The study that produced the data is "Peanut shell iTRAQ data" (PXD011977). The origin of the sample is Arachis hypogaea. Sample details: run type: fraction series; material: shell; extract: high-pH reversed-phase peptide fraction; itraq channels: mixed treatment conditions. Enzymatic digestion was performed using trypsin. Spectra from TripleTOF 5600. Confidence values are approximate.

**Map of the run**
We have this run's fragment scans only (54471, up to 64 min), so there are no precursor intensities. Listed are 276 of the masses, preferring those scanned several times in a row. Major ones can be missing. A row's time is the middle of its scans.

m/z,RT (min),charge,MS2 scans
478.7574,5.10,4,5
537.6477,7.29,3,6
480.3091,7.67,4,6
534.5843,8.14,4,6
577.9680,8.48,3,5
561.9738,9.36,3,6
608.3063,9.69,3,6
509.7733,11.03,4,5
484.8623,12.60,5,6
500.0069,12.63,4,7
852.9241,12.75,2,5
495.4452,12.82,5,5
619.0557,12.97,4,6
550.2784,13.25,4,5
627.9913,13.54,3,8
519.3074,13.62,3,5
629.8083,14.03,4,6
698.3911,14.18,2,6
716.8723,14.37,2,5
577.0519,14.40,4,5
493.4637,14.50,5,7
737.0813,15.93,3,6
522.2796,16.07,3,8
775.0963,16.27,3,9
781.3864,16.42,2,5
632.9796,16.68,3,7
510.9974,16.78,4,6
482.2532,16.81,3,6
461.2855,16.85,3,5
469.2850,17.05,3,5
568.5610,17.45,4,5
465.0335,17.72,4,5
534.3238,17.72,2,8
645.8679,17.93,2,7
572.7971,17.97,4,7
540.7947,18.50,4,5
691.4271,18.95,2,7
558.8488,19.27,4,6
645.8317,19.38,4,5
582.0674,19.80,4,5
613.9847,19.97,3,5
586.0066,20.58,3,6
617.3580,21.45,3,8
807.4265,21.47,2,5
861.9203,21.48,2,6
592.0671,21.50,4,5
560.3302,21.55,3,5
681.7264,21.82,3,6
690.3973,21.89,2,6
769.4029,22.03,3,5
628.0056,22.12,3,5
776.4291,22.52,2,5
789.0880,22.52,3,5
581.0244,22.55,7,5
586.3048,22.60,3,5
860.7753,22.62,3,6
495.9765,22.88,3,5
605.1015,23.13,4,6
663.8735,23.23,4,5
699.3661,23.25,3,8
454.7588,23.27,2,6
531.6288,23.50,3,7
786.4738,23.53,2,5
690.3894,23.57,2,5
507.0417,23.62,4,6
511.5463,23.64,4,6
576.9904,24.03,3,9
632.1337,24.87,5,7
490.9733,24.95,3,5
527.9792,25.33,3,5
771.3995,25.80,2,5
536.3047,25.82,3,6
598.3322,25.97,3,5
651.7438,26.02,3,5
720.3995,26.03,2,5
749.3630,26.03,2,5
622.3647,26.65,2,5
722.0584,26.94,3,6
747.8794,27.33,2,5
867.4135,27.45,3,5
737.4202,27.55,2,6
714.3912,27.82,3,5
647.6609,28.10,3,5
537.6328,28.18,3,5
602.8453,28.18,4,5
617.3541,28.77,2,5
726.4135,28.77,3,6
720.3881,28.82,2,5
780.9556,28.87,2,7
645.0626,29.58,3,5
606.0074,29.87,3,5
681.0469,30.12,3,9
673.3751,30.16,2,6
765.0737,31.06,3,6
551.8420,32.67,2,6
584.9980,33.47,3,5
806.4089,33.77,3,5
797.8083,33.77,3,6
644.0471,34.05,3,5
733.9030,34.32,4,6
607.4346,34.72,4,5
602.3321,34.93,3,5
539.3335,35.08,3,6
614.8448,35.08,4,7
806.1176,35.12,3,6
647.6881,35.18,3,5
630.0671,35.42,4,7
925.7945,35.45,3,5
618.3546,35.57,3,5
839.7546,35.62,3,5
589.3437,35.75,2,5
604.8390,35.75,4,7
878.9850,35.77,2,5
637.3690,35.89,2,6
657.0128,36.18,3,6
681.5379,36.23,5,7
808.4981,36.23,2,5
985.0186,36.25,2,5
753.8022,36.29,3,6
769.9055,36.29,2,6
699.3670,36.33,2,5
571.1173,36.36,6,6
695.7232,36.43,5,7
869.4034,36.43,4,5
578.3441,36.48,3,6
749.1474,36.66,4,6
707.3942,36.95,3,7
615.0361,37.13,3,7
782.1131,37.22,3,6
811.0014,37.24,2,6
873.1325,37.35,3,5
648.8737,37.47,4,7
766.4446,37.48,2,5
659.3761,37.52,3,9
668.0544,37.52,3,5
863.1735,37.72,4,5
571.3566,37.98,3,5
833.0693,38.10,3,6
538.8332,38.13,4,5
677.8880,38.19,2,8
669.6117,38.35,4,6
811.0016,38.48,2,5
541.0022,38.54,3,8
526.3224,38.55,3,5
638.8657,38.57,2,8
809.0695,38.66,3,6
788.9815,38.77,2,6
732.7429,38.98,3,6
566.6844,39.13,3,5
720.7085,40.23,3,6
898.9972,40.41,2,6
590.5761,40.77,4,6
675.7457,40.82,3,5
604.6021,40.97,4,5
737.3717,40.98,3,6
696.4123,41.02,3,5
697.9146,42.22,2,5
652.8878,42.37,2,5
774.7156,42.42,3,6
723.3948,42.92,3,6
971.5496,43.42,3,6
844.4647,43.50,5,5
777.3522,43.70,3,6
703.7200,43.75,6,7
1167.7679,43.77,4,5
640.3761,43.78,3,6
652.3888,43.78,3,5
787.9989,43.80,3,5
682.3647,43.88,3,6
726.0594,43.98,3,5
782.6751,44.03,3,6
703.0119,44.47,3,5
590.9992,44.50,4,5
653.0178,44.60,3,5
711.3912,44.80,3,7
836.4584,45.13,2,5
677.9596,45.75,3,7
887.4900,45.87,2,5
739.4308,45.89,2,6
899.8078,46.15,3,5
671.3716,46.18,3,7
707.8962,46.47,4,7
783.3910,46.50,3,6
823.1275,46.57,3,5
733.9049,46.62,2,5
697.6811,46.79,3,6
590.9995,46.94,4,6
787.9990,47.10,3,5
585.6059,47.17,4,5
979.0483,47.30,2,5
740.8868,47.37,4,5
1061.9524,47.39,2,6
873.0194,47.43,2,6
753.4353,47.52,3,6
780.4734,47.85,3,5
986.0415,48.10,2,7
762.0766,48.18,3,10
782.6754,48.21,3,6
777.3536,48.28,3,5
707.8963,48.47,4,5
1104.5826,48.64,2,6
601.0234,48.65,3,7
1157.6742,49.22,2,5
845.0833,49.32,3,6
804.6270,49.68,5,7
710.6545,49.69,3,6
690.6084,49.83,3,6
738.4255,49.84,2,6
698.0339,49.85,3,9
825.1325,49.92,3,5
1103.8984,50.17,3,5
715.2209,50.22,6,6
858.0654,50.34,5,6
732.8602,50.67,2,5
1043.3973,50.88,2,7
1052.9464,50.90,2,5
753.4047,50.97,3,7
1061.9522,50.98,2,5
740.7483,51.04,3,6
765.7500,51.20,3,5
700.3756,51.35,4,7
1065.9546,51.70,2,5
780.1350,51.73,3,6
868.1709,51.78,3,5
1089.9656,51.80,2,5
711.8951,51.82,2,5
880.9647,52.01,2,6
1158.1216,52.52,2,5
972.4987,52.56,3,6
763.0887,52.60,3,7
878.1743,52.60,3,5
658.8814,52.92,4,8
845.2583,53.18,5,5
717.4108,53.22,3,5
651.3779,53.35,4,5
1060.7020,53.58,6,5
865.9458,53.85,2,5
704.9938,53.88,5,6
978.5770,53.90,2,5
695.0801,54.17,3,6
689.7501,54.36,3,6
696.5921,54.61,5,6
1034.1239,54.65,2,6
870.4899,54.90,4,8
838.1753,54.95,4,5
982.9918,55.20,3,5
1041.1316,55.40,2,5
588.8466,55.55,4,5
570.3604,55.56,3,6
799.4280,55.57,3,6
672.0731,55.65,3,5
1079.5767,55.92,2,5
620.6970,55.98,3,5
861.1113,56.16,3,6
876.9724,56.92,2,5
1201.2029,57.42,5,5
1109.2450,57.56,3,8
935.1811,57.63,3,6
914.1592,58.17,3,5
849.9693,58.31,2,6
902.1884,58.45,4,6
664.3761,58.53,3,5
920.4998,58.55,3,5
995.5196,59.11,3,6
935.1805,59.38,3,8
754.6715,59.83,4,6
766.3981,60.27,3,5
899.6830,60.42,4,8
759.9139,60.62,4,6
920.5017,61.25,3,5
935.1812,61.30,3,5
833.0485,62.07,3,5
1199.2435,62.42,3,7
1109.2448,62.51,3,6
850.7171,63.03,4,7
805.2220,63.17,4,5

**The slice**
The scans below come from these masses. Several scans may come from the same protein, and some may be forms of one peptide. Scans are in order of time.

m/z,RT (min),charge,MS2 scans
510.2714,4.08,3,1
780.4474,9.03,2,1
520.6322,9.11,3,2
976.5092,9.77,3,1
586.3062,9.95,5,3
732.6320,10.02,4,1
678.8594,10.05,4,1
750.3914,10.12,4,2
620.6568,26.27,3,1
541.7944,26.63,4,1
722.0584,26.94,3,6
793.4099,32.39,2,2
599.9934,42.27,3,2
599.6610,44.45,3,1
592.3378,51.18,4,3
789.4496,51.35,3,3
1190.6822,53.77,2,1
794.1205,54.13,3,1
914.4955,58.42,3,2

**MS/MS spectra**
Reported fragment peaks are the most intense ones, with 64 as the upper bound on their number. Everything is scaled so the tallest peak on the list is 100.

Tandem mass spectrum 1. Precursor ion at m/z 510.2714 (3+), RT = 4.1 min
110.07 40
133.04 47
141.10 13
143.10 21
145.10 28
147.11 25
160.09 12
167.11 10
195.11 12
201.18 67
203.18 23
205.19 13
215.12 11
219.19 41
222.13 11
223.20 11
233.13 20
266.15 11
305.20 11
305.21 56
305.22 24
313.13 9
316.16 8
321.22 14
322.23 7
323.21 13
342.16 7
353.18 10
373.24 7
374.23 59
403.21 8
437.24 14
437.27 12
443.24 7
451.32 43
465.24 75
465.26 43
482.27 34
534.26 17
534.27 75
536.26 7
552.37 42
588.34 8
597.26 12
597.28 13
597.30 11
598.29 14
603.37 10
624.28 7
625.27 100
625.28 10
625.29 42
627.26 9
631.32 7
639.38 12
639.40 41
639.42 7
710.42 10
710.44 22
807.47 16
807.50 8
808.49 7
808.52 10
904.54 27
Sequence: [iTRAQ8plex]-C[Carbamidomethyl]C[Carbamidomethyl]PPASTK[iTRAQ8plex]
Match probability: 0.99
Protein: Tyrosinase copper-binding domain-containing protein (Ahy_B03g063269, A0A444ZWU6)
Assigned peaks: 133.04 [immonium C(cam)], 266.15 [int(PPA)], 305.21 [cleaved tag], 353.18 [int(PPAS)], 437.24 [a1], 451.32 [y1], 465.24 [b1], 552.37 [y2], 597.28 [a2], 625.27 [b2], 639.40 [y3], 710.44 [y4], 807.47 [y5], 904.54 [y6]

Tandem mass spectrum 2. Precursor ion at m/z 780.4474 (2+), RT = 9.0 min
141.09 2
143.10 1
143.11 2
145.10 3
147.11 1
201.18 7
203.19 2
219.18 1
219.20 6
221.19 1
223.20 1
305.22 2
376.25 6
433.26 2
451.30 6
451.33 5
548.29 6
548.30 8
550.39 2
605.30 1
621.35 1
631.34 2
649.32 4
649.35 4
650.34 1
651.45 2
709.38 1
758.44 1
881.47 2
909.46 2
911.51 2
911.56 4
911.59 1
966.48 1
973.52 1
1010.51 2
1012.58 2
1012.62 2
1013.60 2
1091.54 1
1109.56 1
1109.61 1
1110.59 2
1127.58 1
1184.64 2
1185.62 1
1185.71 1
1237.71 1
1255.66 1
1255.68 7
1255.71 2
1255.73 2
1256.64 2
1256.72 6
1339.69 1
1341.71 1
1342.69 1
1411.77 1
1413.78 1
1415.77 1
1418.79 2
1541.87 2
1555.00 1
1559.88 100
Sequence: [iTRAQ8plex]-AGDTPYTVK[iTRAQ8plex]
Match probability: 0.99
Protein: Tyrosinase copper-binding domain-containing protein (Ahy_B03g063269, A0A444ZWU6)
Assigned peaks: 376.25 [b1], 433.26 [b2], 451.33 [y1], 548.30 [b3], 550.39 [y2], 621.35 [a4], 631.34 [b4-H2O], 649.35 [b4], 651.45 [y3], 881.47 [a6], 909.46 [b6], 911.56 [y5], 1010.51 [b7], 1109.56 [b8], 1109.61 [y7-H2O], 1110.59 [y7-NH3], 1184.64 [y8]

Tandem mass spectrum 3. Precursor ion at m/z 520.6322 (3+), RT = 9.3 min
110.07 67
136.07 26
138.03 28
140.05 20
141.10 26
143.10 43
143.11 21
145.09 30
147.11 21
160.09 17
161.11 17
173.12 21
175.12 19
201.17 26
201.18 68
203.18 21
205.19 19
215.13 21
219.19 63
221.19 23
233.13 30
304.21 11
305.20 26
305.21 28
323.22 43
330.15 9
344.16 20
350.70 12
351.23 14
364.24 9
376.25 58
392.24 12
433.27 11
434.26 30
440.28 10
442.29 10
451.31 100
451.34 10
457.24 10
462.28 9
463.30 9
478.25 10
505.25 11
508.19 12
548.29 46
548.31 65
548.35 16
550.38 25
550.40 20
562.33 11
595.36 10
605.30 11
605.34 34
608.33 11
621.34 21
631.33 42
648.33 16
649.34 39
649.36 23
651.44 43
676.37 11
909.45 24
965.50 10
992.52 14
The same neutral mass as scan 2, in a different charge state and at about the same time. Shared peaks include that scan's b1, b3, b4, b6, y1 and y3.
Sequence: [iTRAQ8plex]-AGDTPYTVK[iTRAQ8plex]
Match probability: 0.99
Protein: Tyrosinase copper-binding domain-containing protein (Ahy_B03g063269, A0A444ZWU6)
Assigned peaks: 136.07 [immonium Y], 376.25 [b1], 433.27 [b2], 451.31 [y1], 548.31 [b3], 550.38 [y2], 631.33 [b4-H2O], 649.34 [b4], 651.44 [y3], 909.45 [b6], 992.52 [b7-H2O]

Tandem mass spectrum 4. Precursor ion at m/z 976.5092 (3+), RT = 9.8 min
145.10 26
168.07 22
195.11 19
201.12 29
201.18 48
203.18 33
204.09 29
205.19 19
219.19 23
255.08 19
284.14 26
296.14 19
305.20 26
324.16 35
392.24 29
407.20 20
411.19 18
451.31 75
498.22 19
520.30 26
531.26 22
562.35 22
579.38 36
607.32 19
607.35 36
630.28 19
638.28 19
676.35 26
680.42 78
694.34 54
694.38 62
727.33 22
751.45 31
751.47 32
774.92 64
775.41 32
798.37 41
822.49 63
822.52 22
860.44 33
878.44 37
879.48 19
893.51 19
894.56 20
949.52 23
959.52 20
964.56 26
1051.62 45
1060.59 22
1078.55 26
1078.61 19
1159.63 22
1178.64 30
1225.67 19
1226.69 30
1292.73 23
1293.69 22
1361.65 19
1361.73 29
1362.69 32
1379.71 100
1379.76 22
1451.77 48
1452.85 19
Sequence: [iTRAQ8plex]-SQSSPSVTVDSPPESSSAAAATQK[iTRAQ8plex]
Match probability: 0.99
Protein: Dihydroxy-acid dehydratase (Ahy_B04g069398, A0A444ZCI6)
Assigned peaks: 195.11 [int(PP)], 324.16 [int(PPE)], 392.24 [b1], 451.31 [y1], 498.22 [int(PPESS)], 520.30 [b2], 562.35 [y2-NH3], 579.38 [y2], 607.35 [b3], 676.35 [b4-H2O], 680.42 [y3], 694.38 [b4], 751.47 [y4], 774.92 [y13 2+], 822.49 [y5], 860.44 [b6-H2O], 878.44 [b6], 959.52 [b7-H2O], 964.56 [y7], 1051.62 [y8], 1078.55 [b8], 1159.63 [b9-H2O], 1225.67 [y10], 1362.69 [b11-NH3], 1379.71 [b11], 1451.77 [y12]

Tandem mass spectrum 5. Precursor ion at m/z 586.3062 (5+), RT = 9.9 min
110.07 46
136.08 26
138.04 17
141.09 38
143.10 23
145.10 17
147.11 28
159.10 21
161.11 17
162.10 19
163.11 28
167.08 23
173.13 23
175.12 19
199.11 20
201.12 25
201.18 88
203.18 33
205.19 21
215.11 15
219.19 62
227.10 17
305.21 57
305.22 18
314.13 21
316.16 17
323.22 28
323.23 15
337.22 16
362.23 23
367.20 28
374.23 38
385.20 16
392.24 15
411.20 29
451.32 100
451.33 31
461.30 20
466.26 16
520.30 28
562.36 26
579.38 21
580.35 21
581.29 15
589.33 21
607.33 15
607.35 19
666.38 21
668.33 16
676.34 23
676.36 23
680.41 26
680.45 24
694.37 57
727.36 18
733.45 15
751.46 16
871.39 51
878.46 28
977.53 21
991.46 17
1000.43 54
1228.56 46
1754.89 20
The same neutral mass as scan 4, in a different charge state and at about the same time. Shared peaks include scan 4's b1, b2, b4, b6, y1, y2, y3 and y4.
Sequence: [iTRAQ8plex]-SQSSPSVTVDSPPESSSAAAATQK[iTRAQ8plex]
Match probability: 0.90
Protein: Dihydroxy-acid dehydratase (Ahy_B04g069398, A0A444ZCI6)
Assigned peaks: 314.13 [int(PES)], 385.20 [int(PSVT)], 392.24 [b1], 451.32 [y1], 520.30 [b2], 579.38 [y2], 589.33 [b3-H2O], 607.33 [b3], 676.36 [b4-H2O], 680.41 [y3], 694.37 [b4], 733.45 [y4-H2O], 751.46 [y4], 878.46 [b6], 977.53 [b7]

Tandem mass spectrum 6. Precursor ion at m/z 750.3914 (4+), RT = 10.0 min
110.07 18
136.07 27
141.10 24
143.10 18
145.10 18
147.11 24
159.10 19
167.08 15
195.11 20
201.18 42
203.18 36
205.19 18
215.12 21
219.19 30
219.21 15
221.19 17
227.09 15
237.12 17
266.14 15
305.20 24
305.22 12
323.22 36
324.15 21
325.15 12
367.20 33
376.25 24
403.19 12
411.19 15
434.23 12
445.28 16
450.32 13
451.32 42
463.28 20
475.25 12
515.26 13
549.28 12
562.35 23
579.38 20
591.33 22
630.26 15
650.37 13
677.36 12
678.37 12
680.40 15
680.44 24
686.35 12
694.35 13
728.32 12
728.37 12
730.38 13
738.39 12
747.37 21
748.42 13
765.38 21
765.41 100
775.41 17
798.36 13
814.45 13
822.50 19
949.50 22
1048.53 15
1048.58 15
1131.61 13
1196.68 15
Against scan 4, the neutral mass is about 71.03 Da heavier. The peaks in common include that scan's y1, y2 and y5. Shifted by that mass: that scan's b1 to 463.28 (b2 here), b2 to 591.33 (b3 here), b3 to 678.37 (b4 here), b4 to 765.41 (b5 here).
Sequence: [iTRAQ8plex]-ASQSSPSVTVDSPPESSSAAAATQK[iTRAQ8plex]
Match probability: 0.90
Protein: Dihydroxy-acid dehydratase (Ahy_B04g069398, A0A444ZCI6)
Assigned peaks: 324.15 [int(PPE)], 376.25 [b1], 411.19 [int(SPPE)], 445.28 [b2-H2O], 451.32 [y1], 463.28 [b2], 562.35 [y2-NH3], 579.38 [y2], 591.33 [b3], 678.37 [b4], 765.41 [b5], 822.50 [y5], 949.50 [b7], 1131.61 [b9-H2O]

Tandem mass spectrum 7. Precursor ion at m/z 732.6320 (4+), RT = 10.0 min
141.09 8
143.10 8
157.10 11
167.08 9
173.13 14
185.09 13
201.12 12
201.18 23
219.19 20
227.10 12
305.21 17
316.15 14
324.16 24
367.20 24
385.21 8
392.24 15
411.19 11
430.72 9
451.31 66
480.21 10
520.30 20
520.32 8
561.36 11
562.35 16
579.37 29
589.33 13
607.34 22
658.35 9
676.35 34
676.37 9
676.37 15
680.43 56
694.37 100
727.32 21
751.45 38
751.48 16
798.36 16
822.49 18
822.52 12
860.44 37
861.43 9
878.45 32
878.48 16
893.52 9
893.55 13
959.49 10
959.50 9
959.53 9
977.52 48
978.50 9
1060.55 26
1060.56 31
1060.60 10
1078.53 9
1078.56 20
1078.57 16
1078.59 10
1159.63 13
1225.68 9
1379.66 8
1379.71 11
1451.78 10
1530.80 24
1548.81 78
The same neutral mass as scan 5, in a different charge state and at about the same time. Shared peaks include scan 5's b3, b4, b6, b7, y1, y2, y3 and y4.
Sequence: [iTRAQ8plex]-SQSSPSVTVDSPPESSSAAAATQK[iTRAQ8plex]
Match probability: 0.99
Protein: Dihydroxy-acid dehydratase (Ahy_B04g069398, A0A444ZCI6)
Assigned peaks: 157.10 [int(SP-CO)], 167.08 [int(SP-H2O)], 173.13 [int(VT-CO)], 185.09 [int(SP)], 201.12 [int(VT)], 227.10 [int(PE)], 316.15 [int(TVD)], 324.16 [int(PPE)], 385.21 [int(PSVT)], 392.24 [b1], 411.19 [int(SPPE)], 451.31 [y1], 520.30 [b2], 562.35 [y2-NH3], 579.37 [y2], 589.33 [b3-H2O], 607.34 [b3], 676.35 [b4-H2O], 680.43 [y3], 694.37 [b4], 751.45 [y4], 822.49 [y5], 860.44 [b6-H2O], 861.43 [b6-NH3], 878.45 [b6], 893.52 [y6], 959.50 [b7-H2O], 977.52 [b7], 1060.55 [y19-NH3 2+], 1060.56 [b8-H2O], 1078.56 [b8], 1159.63 [b9-H2O], 1225.68 [y10], 1379.71 [b11], 1451.78 [y12], 1530.80 [y13-H2O], 1548.81 [y13]

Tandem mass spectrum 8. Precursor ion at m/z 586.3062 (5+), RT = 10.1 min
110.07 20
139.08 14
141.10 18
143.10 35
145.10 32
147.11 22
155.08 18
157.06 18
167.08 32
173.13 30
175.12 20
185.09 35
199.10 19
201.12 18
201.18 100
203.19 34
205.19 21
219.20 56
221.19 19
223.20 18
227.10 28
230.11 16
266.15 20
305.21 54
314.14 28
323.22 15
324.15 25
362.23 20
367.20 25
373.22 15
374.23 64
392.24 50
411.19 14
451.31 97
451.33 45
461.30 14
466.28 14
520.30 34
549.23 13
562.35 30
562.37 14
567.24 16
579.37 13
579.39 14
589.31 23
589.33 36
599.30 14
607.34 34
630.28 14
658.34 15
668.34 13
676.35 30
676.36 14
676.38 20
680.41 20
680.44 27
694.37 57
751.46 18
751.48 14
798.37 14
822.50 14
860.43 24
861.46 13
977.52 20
The same precursor as scan 5 and at about the same time. Shared peaks include that scan's b2, b3, b4, b7, y1, y2, y3 and y4.
Sequence: [iTRAQ8plex]-SQSSPSVTVDSPPESSSAAAATQK[iTRAQ8plex]
Match probability: 0.90
Protein: Dihydroxy-acid dehydratase (Ahy_B04g069398, A0A444ZCI6)
Assigned peaks: 230.11 [int(SAA)], 324.15 [int(PPE)], 392.24 [b1], 411.19 [int(SPPE)], 451.31 [y1], 520.30 [b2], 562.35 [y2-NH3], 579.37 [y2], 589.33 [b3-H2O], 599.30 [int(PSVTVD)], 607.34 [b3], 676.36 [b4-H2O], 680.41 [y3], 694.37 [b4], 751.46 [y4], 822.50 [y5], 860.43 [b6-H2O], 977.52 [b7]

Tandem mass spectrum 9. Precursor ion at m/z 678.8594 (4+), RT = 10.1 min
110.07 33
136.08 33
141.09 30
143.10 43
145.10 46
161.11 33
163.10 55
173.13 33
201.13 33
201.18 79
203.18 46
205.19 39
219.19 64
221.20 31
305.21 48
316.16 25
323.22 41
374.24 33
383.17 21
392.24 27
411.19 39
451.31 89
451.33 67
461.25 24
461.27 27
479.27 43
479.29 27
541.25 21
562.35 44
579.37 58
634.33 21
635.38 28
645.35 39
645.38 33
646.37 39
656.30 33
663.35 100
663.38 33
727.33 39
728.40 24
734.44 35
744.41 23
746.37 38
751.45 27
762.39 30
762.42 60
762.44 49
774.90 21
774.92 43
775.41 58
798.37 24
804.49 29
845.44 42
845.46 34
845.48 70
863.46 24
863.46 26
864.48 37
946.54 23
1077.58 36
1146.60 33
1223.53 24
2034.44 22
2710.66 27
Compared with scan 5, this peptide measures about 215.09 Da lighter. Recurring here: scan 5's b1 and y2. Shifted by that mass: scan 5's b7 to 762.44 (b5 here).
Sequence: [iTRAQ8plex]-SSPSVTVDSPPESSSAAAATQK[iTRAQ8plex]
Match probability: 0.90
Protein: Dihydroxy-acid dehydratase (Ahy_B04g069398, A0A444ZCI6)
Assigned peaks: 305.21 [cleaved tag], 392.24 [b1], 411.19 [int(SPPE)], 461.27 [b2-H2O], 562.35 [y2-NH3], 579.37 [y2], 645.35 [b4-H2O], 663.35 [b4], 734.44 [y4-NH3], 744.41 [b5-H2O], 762.44 [b5], 774.92 [y13 2+], 804.49 [y5-H2O], 845.46 [b6-H2O], 863.46 [b6], 1077.58 [b8], 1146.60 [b9-H2O]

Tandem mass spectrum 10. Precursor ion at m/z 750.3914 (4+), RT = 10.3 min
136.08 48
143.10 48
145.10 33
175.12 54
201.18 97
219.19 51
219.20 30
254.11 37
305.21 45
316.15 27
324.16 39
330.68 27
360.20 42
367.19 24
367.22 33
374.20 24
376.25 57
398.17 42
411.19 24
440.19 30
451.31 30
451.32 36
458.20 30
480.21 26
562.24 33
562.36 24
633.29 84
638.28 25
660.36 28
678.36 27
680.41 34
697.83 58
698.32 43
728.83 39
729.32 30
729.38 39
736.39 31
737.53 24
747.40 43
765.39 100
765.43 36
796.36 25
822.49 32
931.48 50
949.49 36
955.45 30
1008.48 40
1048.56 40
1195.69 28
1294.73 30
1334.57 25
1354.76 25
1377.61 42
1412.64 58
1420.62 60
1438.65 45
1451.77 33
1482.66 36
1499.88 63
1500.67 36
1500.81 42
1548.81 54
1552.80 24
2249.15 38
Same precursor as scan 6 and at about the same time. Shared peaks include that scan's b1, b4, b7, y1 and y5.
Sequence: [iTRAQ8plex]-ASQSSPSVTVDSPPESSSAAAATQK[iTRAQ8plex]
Match probability: 0.90
Protein: Dihydroxy-acid dehydratase (Ahy_B04g069398, A0A444ZCI6)
Assigned peaks: 324.16 [int(PPE)], 367.22 [y4-H2O 2+], 376.25 [b1], 451.32 [y1], 562.36 [y2-NH3], 660.36 [b4-H2O], 678.36 [b4], 680.41 [y3], 747.40 [b5-H2O], 822.49 [y5], 931.48 [b7-H2O], 949.49 [b7], 1048.56 [b8], 1451.77 [y12], 1548.81 [y13]

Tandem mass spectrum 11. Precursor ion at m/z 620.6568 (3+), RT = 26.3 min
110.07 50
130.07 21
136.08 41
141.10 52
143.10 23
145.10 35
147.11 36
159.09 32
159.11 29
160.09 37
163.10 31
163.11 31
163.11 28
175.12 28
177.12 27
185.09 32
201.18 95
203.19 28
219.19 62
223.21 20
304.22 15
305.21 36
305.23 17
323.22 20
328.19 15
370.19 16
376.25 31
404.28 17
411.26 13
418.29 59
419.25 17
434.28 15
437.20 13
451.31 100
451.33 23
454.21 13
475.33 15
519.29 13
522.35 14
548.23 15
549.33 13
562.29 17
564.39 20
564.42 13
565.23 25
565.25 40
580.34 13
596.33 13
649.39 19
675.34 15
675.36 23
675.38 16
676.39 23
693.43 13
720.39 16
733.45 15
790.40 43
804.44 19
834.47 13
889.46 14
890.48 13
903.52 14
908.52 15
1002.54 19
Sequence: NANHQPPVLVDLSWNR
Match probability: 0.90
Protein: Tyrosinase copper-binding domain-containing protein (Ahy_B03g063269, A0A444ZWU6)
Assigned peaks: 110.07 [immonium H], 159.09 [immonium W], 175.12 [y1], 437.20 [b4], 548.23 [b5-NH3], 565.25 [b5], 675.36 [y5], 790.40 [y6], 889.46 [y7], 1002.54 [y8]

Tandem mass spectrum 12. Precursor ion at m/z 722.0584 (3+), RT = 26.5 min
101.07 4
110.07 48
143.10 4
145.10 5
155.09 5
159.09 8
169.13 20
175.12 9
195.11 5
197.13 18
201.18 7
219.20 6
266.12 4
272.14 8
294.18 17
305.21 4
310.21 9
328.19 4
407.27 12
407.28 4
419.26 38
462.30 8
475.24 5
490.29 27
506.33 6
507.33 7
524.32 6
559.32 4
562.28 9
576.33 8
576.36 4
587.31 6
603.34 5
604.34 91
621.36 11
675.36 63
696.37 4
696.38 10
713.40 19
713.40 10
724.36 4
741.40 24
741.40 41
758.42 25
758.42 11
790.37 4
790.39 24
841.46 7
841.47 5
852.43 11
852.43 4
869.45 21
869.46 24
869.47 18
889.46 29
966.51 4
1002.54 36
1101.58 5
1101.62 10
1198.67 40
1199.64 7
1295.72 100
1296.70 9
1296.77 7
Relative to scan 11, the neutral mass is about 304.20 Da heavier. Shared peaks include that scan's y1, y5, y6, y7 and y8. Moved by the same mass: scan 11's b4 to 741.40, b5 to 869.46.
Sequence: [iTRAQ8plex]-NANHQPPVLVDLSWNR
Match probability: 0.99
Protein: Tyrosinase copper-binding domain-containing protein (Ahy_B03g063269, A0A444ZWU6)
Assigned peaks: 101.07 [immonium Q], 110.07 [immonium H], 159.09 [immonium W], 169.13 [int(PV-CO)], 175.12 [y1], 195.11 [int(PP)], 197.13 [int(PV)], 266.12 [int(HQ)], 272.14 [y2-NH3], 294.18 [int(PPV)], 310.21 [int(PVL)], 328.19 [int(LVD)], 407.27 [int(PPVL)], 419.26 [b1], 462.30 [a2], 475.24 [y3], 490.29 [b2], 506.33 [int(PPVLV)], 562.28 [y4], 576.33 [a3], 587.31 [b3-NH3], 604.34 [b3], 621.36 [int(PPVLVD)], 675.36 [y5], 713.40 [a4], 724.36 [b4-NH3], 741.40 [b4], 790.39 [y6], 841.46 [a5], 852.43 [b5-NH3], 869.46 [b5], 889.46 [y7], 966.51 [b6], 1002.54 [y8], 1101.62 [y9], 1198.67 [y10], 1295.72 [y11]

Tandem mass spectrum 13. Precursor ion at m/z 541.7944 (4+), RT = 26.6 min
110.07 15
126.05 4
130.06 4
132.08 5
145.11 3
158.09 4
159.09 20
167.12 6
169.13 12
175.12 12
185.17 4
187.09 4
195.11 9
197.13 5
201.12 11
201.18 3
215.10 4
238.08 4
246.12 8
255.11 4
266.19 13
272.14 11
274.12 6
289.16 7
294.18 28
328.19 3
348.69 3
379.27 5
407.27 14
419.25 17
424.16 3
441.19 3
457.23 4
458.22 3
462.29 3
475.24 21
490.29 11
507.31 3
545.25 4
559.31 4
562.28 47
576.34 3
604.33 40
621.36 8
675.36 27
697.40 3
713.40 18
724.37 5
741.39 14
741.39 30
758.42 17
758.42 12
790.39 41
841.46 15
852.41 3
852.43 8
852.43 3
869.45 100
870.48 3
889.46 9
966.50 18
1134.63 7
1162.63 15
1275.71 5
The same neutral mass as scan 12, at another charge and at about the same time. The peaks in common include scan 12's b5, b6, y1, y3, y4, y5, y6 and y7.
Sequence: [iTRAQ8plex]-NANHQPPVLVDLSWNR
Match probability: 0.99
Protein: Tyrosinase copper-binding domain-containing protein (Ahy_B03g063269, A0A444ZWU6)
Assigned peaks: 110.07 [immonium H], 158.09 [y1-NH3], 159.09 [immonium W], 167.12 [int(PP-CO)], 169.13 [int(PV-CO)], 175.12 [y1], 195.11 [int(PP)], 197.13 [int(PV)], 201.12 [int(LS)], 215.10 [int(VD)], 246.12 [int(SW-CO)], 272.14 [y2-NH3], 274.12 [int(SW)], 289.16 [y2], 294.18 [int(PPV)], 328.19 [int(LVD)], 407.27 [int(PPVL)], 419.25 [b1], 457.23 [y3-H2O], 458.22 [y3-NH3], 462.29 [a2], 475.24 [y3], 490.29 [b2], 545.25 [y4-NH3], 562.28 [y4], 576.34 [a3], 604.33 [b3], 621.36 [int(PPVLVD)], 675.36 [y5], 713.40 [a4], 724.37 [b4-NH3], 741.39 [b4], 790.39 [y6], 841.46 [a5], 852.43 [b5-NH3], 869.45 [b5], 889.46 [y7], 966.50 [b6], 1134.63 [a8], 1162.63 [b8], 1275.71 [b9]

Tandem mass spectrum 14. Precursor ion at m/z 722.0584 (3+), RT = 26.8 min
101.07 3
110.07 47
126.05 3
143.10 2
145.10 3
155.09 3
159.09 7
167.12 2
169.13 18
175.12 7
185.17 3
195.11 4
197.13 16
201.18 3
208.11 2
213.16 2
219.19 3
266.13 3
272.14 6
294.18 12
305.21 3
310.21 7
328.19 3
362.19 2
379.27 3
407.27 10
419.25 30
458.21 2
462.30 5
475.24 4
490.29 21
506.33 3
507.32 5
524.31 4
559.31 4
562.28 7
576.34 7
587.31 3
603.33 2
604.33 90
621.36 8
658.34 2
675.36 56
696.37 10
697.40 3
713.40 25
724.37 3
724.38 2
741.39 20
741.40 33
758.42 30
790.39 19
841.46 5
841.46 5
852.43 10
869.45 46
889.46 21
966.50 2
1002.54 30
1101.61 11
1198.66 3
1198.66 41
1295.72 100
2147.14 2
The same precursor as scan 12 and at about the same time. Recurring here: that scan's y4, y5, y6, y7, y8, y9, y10 and y11.
Sequence: [iTRAQ8plex]-NANHQPPVLVDLSWNR
Match probability: 0.99
Protein: Tyrosinase copper-binding domain-containing protein (Ahy_B03g063269, A0A444ZWU6)
Assigned peaks: 101.07 [immonium Q], 110.07 [immonium H], 159.09 [immonium W], 167.12 [int(PP-CO)], 169.13 [int(PV-CO)], 175.12 [y1], 185.17 [int(VL-CO)], 195.11 [int(PP)], 197.13 [int(PV)], 213.16 [int(VL)], 266.13 [int(HQ)], 272.14 [y2-NH3], 294.18 [int(PPV)], 310.21 [int(PVL)], 328.19 [int(LVD)], 362.19 [b4-H2O 2+], 407.27 [int(PPVL)], 419.25 [b1], 458.21 [y3-NH3], 462.30 [a2], 475.24 [y3], 490.29 [b2], 506.33 [int(PPVLV)], 524.31 [int(PVLVD)], 562.28 [y4], 576.34 [a3], 587.31 [b3-NH3], 604.33 [b3], 621.36 [int(PPVLVD)], 658.34 [y5-NH3], 675.36 [y5], 713.40 [a4], 724.37 [b4-NH3], 741.40 [b4], 790.39 [y6], 841.46 [a5], 852.43 [b5-NH3], 869.45 [b5], 889.46 [y7], 966.50 [b6], 1002.54 [y8], 1101.61 [y9], 1198.66 [y10], 1295.72 [y11]

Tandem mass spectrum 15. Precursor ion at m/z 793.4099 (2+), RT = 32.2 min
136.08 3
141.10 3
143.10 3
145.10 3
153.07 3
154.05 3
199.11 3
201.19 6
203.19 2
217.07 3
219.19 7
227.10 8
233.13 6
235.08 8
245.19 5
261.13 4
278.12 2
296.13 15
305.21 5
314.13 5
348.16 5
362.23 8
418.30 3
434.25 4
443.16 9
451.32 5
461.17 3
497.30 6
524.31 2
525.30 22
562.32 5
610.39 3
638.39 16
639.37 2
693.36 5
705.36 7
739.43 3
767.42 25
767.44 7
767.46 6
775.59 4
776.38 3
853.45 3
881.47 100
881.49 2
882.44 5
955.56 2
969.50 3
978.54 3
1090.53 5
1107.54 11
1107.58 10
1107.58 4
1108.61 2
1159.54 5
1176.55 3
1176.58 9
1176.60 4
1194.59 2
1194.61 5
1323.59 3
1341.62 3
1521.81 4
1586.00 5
Sequence: [iTRAQ8plex]-GYIENPESM[Oxidation]LL
Match probability: 0.99
Protein: Acetyltransferase component of pyruvate dehydrogenase complex (Ahy_B09g095838, A0A444XGN0)
Assigned peaks: 136.08 [immonium Y], 199.11 [int(PE-CO)], 217.07 [int(SM[Oxidation]-H2O)], 227.10 [int(PE)], 233.13 [int(M[Oxidation]L-CO)], 235.08 [int(SM[Oxidation])], 245.19 [y2], 261.13 [int(M[Oxidation]L)], 296.13 [int(PES-H2O)], 314.13 [int(PES)], 348.16 [int(SM[Oxidation]L)], 362.23 [b1], 461.17 [int(PESM[Oxidation])], 497.30 [a2], 525.30 [b2], 610.39 [a3], 638.39 [b3], 705.36 [y6], 739.43 [a4], 767.42 [b4], 881.47 [b5], 978.54 [b6], 1090.53 [b7-NH3], 1107.58 [b7], 1176.58 [b8-H2O], 1194.59 [b8], 1341.62 [b9]

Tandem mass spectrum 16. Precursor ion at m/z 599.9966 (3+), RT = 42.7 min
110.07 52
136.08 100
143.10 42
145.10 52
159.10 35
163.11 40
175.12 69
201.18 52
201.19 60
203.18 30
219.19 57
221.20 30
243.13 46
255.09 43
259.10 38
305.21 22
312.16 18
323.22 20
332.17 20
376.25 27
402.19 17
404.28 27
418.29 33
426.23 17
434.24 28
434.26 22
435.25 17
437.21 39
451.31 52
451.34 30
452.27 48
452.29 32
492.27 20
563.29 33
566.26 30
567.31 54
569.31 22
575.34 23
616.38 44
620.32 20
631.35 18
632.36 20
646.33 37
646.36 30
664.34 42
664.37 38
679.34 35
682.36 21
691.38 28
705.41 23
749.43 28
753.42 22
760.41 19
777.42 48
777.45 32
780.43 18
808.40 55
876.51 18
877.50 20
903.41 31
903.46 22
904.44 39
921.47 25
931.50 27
Sequence: [iTRAQ8plex]-EETLVLEIEFDR selected as M+1
Match probability: 0.99
Protein: a variant or close relative of Tyrosinase copper-binding domain-containing protein (Ahy_B03g063269, A0A444ZWU6)
Assigned peaks: 175.12 [y1], 434.26 [b1], 437.21 [y3], 563.29 [b2], 566.26 [y4], 567.31 [y9 2+], 646.33 [b3-H2O], 664.34 [b3], 679.34 [y5], 682.36 [y11 2+], 749.43 [a4], 777.42 [b4], 808.40 [y6], 876.51 [b5], 903.46 [y7-H2O], 904.44 [y7-NH3], 921.47 [y7]

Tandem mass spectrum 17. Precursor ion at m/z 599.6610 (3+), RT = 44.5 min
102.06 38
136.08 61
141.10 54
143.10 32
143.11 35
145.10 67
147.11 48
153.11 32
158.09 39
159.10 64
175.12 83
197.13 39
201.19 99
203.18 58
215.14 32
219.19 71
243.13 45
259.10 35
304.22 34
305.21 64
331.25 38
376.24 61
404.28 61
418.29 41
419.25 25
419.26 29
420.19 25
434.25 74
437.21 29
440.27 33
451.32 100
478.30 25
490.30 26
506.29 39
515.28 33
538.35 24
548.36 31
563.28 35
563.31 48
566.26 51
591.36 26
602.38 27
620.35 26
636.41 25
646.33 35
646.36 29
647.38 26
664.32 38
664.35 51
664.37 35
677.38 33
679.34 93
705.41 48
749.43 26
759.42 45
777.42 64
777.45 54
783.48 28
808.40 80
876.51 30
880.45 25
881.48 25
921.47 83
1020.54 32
Sequence: [iTRAQ8plex]-EETLVLEIEFDR
Match probability: 0.99
Protein: a variant or close relative of Tyrosinase copper-binding domain-containing protein (Ahy_B03g063269, A0A444ZWU6)
Assigned peaks: 102.06 [immonium E], 158.09 [y1-NH3], 175.12 [y1], 420.19 [y3-NH3], 434.25 [b1], 437.21 [y3], 566.26 [y4], 646.33 [b3-H2O], 664.35 [b3], 679.34 [y5], 759.42 [b4-H2O], 777.42 [b4], 808.40 [y6], 876.51 [b5], 921.47 [y7], 1020.54 [y8]

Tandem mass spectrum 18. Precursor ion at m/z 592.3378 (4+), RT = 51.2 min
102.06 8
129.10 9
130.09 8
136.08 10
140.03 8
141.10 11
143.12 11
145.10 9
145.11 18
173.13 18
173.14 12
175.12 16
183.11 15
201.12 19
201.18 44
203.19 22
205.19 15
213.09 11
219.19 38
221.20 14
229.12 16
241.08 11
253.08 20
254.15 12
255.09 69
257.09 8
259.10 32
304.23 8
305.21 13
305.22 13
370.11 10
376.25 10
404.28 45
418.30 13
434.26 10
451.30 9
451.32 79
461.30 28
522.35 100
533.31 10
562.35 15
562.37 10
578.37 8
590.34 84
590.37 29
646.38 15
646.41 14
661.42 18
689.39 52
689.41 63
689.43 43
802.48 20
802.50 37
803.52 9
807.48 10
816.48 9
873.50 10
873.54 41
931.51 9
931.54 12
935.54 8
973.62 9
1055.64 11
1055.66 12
Sequence: [iTRAQ8plex]-VGEVIAVTVEEEGDIAK[iTRAQ8plex]
Match probability: 0.99
Protein: a variant or close relative of Acetyltransferase component of pyruvate dehydrogenase complex (Ahy_B09g095838, A0A444XGN0)
Assigned peaks: 102.06 [immonium E], 404.28 [b1], 451.32 [y1], 461.30 [b2], 522.35 [y2], 562.35 [a3], 590.34 [b3], 661.42 [a4], 689.41 [b4], 802.50 [b5], 807.48 [y5], 873.54 [b6], 1055.64 [b8-H2O]

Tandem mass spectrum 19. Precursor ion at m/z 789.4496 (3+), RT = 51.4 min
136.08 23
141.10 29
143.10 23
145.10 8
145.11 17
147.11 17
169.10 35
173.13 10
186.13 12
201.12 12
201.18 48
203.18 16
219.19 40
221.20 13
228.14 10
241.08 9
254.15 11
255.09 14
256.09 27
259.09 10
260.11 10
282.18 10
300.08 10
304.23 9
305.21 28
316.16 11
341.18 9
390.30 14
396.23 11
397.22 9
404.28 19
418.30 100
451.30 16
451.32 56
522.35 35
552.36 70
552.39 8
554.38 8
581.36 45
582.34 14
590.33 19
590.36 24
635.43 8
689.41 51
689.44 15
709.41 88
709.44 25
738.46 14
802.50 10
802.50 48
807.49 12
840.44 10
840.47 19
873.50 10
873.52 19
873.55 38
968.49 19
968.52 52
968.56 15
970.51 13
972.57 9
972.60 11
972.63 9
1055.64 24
Same neutral mass as scan 18, in a different charge state and at about the same time. Recurring here: scan 18's b1, b4, b5, b6, y1, y2 and y5.
Sequence: [iTRAQ8plex]-VGEVIAVTVEEEGDIAK[iTRAQ8plex]
Match probability: 0.99
Protein: a variant or close relative of Acetyltransferase component of pyruvate dehydrogenase complex (Ahy_B09g095838, A0A444XGN0)
Assigned peaks: 305.21 [cleaved tag], 404.28 [b1], 451.32 [y1], 522.35 [y2], 590.36 [b3], 635.43 [y3], 689.41 [b4], 802.50 [b5], 807.49 [y5], 873.52 [b6], 972.60 [b7], 1055.64 [b8-H2O]

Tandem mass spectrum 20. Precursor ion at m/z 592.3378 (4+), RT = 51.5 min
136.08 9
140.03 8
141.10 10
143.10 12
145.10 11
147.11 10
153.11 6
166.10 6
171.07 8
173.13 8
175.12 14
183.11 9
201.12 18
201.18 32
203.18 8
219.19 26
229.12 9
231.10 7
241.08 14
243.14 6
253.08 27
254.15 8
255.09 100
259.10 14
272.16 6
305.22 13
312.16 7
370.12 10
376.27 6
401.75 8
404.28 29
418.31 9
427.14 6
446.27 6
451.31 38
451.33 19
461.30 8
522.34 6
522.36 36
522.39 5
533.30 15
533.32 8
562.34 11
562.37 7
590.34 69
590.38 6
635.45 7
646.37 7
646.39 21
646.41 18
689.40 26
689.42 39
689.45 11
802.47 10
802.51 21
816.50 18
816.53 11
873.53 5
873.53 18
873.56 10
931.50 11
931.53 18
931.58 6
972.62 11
The same precursor as scan 18 and at about the same time. Shared peaks include that scan's b1, b2, b3, b4, b5, b6, y1 and y2.
Sequence: [iTRAQ8plex]-VGEVIAVTVEEEGDIAK[iTRAQ8plex]
Match probability: 0.99
Protein: a variant or close relative of Acetyltransferase component of pyruvate dehydrogenase complex (Ahy_B09g095838, A0A444XGN0)
Assigned peaks: 404.28 [b1], 451.31 [y1], 461.30 [b2], 522.36 [y2], 533.30 [y7 2+], 562.34 [a3], 590.34 [b3], 635.45 [y3], 689.42 [b4], 802.51 [b5], 873.53 [b6], 972.62 [b7]

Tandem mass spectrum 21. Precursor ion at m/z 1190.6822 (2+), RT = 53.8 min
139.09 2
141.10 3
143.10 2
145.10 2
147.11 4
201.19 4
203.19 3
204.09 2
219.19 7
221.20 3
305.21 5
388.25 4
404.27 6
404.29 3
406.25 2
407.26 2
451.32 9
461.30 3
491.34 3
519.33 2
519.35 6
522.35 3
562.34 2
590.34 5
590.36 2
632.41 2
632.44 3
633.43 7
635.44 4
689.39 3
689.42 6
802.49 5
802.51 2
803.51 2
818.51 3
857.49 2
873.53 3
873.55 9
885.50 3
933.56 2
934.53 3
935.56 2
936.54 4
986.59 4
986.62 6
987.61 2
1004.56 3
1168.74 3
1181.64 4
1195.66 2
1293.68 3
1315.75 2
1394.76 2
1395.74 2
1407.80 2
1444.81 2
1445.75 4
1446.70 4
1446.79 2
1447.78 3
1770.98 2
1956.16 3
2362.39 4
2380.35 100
Sequence: [iTRAQ8plex]-VGEVIAITVEEEGDIAK[iTRAQ8plex]
Match probability: 0.99
Protein: Acetyltransferase component of pyruvate dehydrogenase complex (Ahy_B09g095838, A0A444XGN0)
Assigned peaks: 305.21 [cleaved tag], 404.27 [b1], 451.32 [y1], 461.30 [b2], 522.35 [y2], 562.34 [a3], 590.34 [b3], 635.44 [y3], 689.42 [b4], 802.49 [b5], 873.53 [b6], 936.54 [y6], 986.62 [b7], 1168.74 [b9-H2O], 1181.64 [prec-H2O 2+], 1293.68 [y9], 1315.75 [b10], 1444.81 [b11]

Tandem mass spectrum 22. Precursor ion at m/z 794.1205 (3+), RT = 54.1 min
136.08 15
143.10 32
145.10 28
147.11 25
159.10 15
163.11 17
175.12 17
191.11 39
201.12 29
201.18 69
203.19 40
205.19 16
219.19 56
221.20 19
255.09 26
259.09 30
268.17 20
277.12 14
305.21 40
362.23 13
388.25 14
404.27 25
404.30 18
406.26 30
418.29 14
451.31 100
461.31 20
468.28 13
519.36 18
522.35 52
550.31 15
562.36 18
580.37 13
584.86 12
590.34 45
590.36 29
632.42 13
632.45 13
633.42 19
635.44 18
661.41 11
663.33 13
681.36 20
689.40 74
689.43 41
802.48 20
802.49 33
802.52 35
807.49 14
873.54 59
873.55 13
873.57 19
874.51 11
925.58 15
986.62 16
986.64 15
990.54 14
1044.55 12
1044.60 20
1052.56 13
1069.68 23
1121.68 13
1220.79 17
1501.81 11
The same neutral mass as scan 21, in a different charge state and at about the same time. Recurring here: scan 21's b2, b3, b5, b6, b7, y1, y2 and y3.
Sequence: [iTRAQ8plex]-VGEVIAITVEEEGDIAK[iTRAQ8plex]
Match probability: 0.99
Protein: Acetyltransferase component of pyruvate dehydrogenase complex (Ahy_B09g095838, A0A444XGN0)
Assigned peaks: 305.21 [cleaved tag], 404.27 [b1], 451.31 [y1], 461.31 [b2], 522.35 [y2], 562.36 [a3], 590.34 [b3], 635.44 [y3], 689.40 [b4], 802.49 [b5], 807.49 [y5], 873.54 [b6], 986.62 [b7], 1069.68 [b8-H2O]

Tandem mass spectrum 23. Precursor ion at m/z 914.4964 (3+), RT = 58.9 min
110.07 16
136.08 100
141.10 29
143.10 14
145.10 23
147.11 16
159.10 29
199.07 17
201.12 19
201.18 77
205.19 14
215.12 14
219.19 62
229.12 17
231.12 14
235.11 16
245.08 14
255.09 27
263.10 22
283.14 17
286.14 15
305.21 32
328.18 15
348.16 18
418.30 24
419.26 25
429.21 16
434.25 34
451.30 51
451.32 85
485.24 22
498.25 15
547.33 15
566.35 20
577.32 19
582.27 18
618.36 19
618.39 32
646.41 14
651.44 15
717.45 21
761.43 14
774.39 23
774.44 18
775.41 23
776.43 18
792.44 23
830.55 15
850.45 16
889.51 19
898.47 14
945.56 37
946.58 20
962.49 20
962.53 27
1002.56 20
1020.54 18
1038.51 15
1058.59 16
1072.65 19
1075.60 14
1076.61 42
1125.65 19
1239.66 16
Sequence: [iTRAQ8plex]-LAEVLDMYYVDPYSLVDK[iTRAQ8plex]
Match probability: 0.99
Protein: Transposase MuDR plant domain-containing protein (Ahy_A10g051139, A0A445BBN9)
Assigned peaks: 136.08 [immonium Y], 418.30 [b1], 451.32 [y1], 566.35 [y2], 618.39 [b3], 717.45 [b4], 830.55 [b5], 945.56 [b6], 1058.59 [b7-H2O], 1076.61 [b7], 1125.65 [y7], 1239.66 [b8]

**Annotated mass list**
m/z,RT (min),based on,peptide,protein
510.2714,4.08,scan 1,[iTRAQ8plex]-C[Carbamidomethyl]C[Carbamidomethyl]PPASTK[iTRAQ8plex],Tyrosinase copper-binding domain-containing protein (A0A444ZWU6)
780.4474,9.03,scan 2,[iTRAQ8plex]-AGDTPYTVK[iTRAQ8plex],Tyrosinase copper-binding domain-containing protein (A0A444ZWU6)
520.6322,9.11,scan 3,[iTRAQ8plex]-AGDTPYTVK[iTRAQ8plex],Tyrosinase copper-binding domain-containing protein (A0A444ZWU6)
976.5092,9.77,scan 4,[iTRAQ8plex]-SQSSPSVTVDSPPESSSAAAATQK[iTRAQ8plex],Dihydroxy-acid dehydratase (A0A444ZCI6)
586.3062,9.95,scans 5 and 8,[iTRAQ8plex]-SQSSPSVTVDSPPESSSAAAATQK[iTRAQ8plex],Dihydroxy-acid dehydratase (A0A444ZCI6)
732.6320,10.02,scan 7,[iTRAQ8plex]-SQSSPSVTVDSPPESSSAAAATQK[iTRAQ8plex],Dihydroxy-acid dehydratase (A0A444ZCI6)
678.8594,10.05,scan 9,[iTRAQ8plex]-SSPSVTVDSPPESSSAAAATQK[iTRAQ8plex],Dihydroxy-acid dehydratase (A0A444ZCI6)
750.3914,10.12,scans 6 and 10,[iTRAQ8plex]-ASQSSPSVTVDSPPESSSAAAATQK[iTRAQ8plex],Dihydroxy-acid dehydratase (A0A444ZCI6)
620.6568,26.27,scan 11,NANHQPPVLVDLSWNR,Tyrosinase copper-binding domain-containing protein (A0A444ZWU6)
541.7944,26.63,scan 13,[iTRAQ8plex]-NANHQPPVLVDLSWNR,Tyrosinase copper-binding domain-containing protein (A0A444ZWU6)
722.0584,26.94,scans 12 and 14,[iTRAQ8plex]-NANHQPPVLVDLSWNR,Tyrosinase copper-binding domain-containing protein (A0A444ZWU6)
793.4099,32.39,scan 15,[iTRAQ8plex]-GYIENPESM[Oxidation]LL,Acetyltransferase component of pyruvate dehydrogenase complex (A0A444XGN0)
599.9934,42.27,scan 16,[iTRAQ8plex]-EETLVLEIEFDR selected as M+1,a variant or close relative of Tyrosinase copper-binding domain-containing protein (A0A444ZWU6)
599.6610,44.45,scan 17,[iTRAQ8plex]-EETLVLEIEFDR,a variant or close relative of Tyrosinase copper-binding domain-containing protein (A0A444ZWU6)
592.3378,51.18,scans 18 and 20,[iTRAQ8plex]-VGEVIAVTVEEEGDIAK[iTRAQ8plex],a variant or close relative of Acetyltransferase component of pyruvate dehydrogenase complex (A0A444XGN0)
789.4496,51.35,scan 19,[iTRAQ8plex]-VGEVIAVTVEEEGDIAK[iTRAQ8plex],a variant or close relative of Acetyltransferase component of pyruvate dehydrogenase complex (A0A444XGN0)
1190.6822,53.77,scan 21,[iTRAQ8plex]-VGEVIAITVEEEGDIAK[iTRAQ8plex],Acetyltransferase component of pyruvate dehydrogenase complex (A0A444XGN0)
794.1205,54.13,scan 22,[iTRAQ8plex]-VGEVIAITVEEEGDIAK[iTRAQ8plex],Acetyltransferase component of pyruvate dehydrogenase complex (A0A444XGN0)
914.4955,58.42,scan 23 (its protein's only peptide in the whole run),[iTRAQ8plex]-LAEVLDMYYVDPYSLVDK[iTRAQ8plex],Transposase MuDR plant domain-containing protein (A0A445BBN9) (rests on one peptide)

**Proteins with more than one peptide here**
- Scans 1, 2, 3, 11, 12, 13, 14, 16 and 17: 4 peptides of Tyrosinase copper-binding domain-containing protein (Ahy_B03g063269, A0A444ZWU6) or of its close relatives.
- Scans 4, 5, 6, 7, 8, 9 and 10: 3 peptides of Dihydroxy-acid dehydratase (Ahy_B04g069398, A0A444ZCI6). These scans cover residues 26-50 of its 572 residues.
- Scans 15, 18, 19, 20, 21 and 22: 3 peptides of Acetyltransferase component of pyruvate dehydrogenase complex (Ahy_B09g095838, A0A444XGN0) or of its close relatives.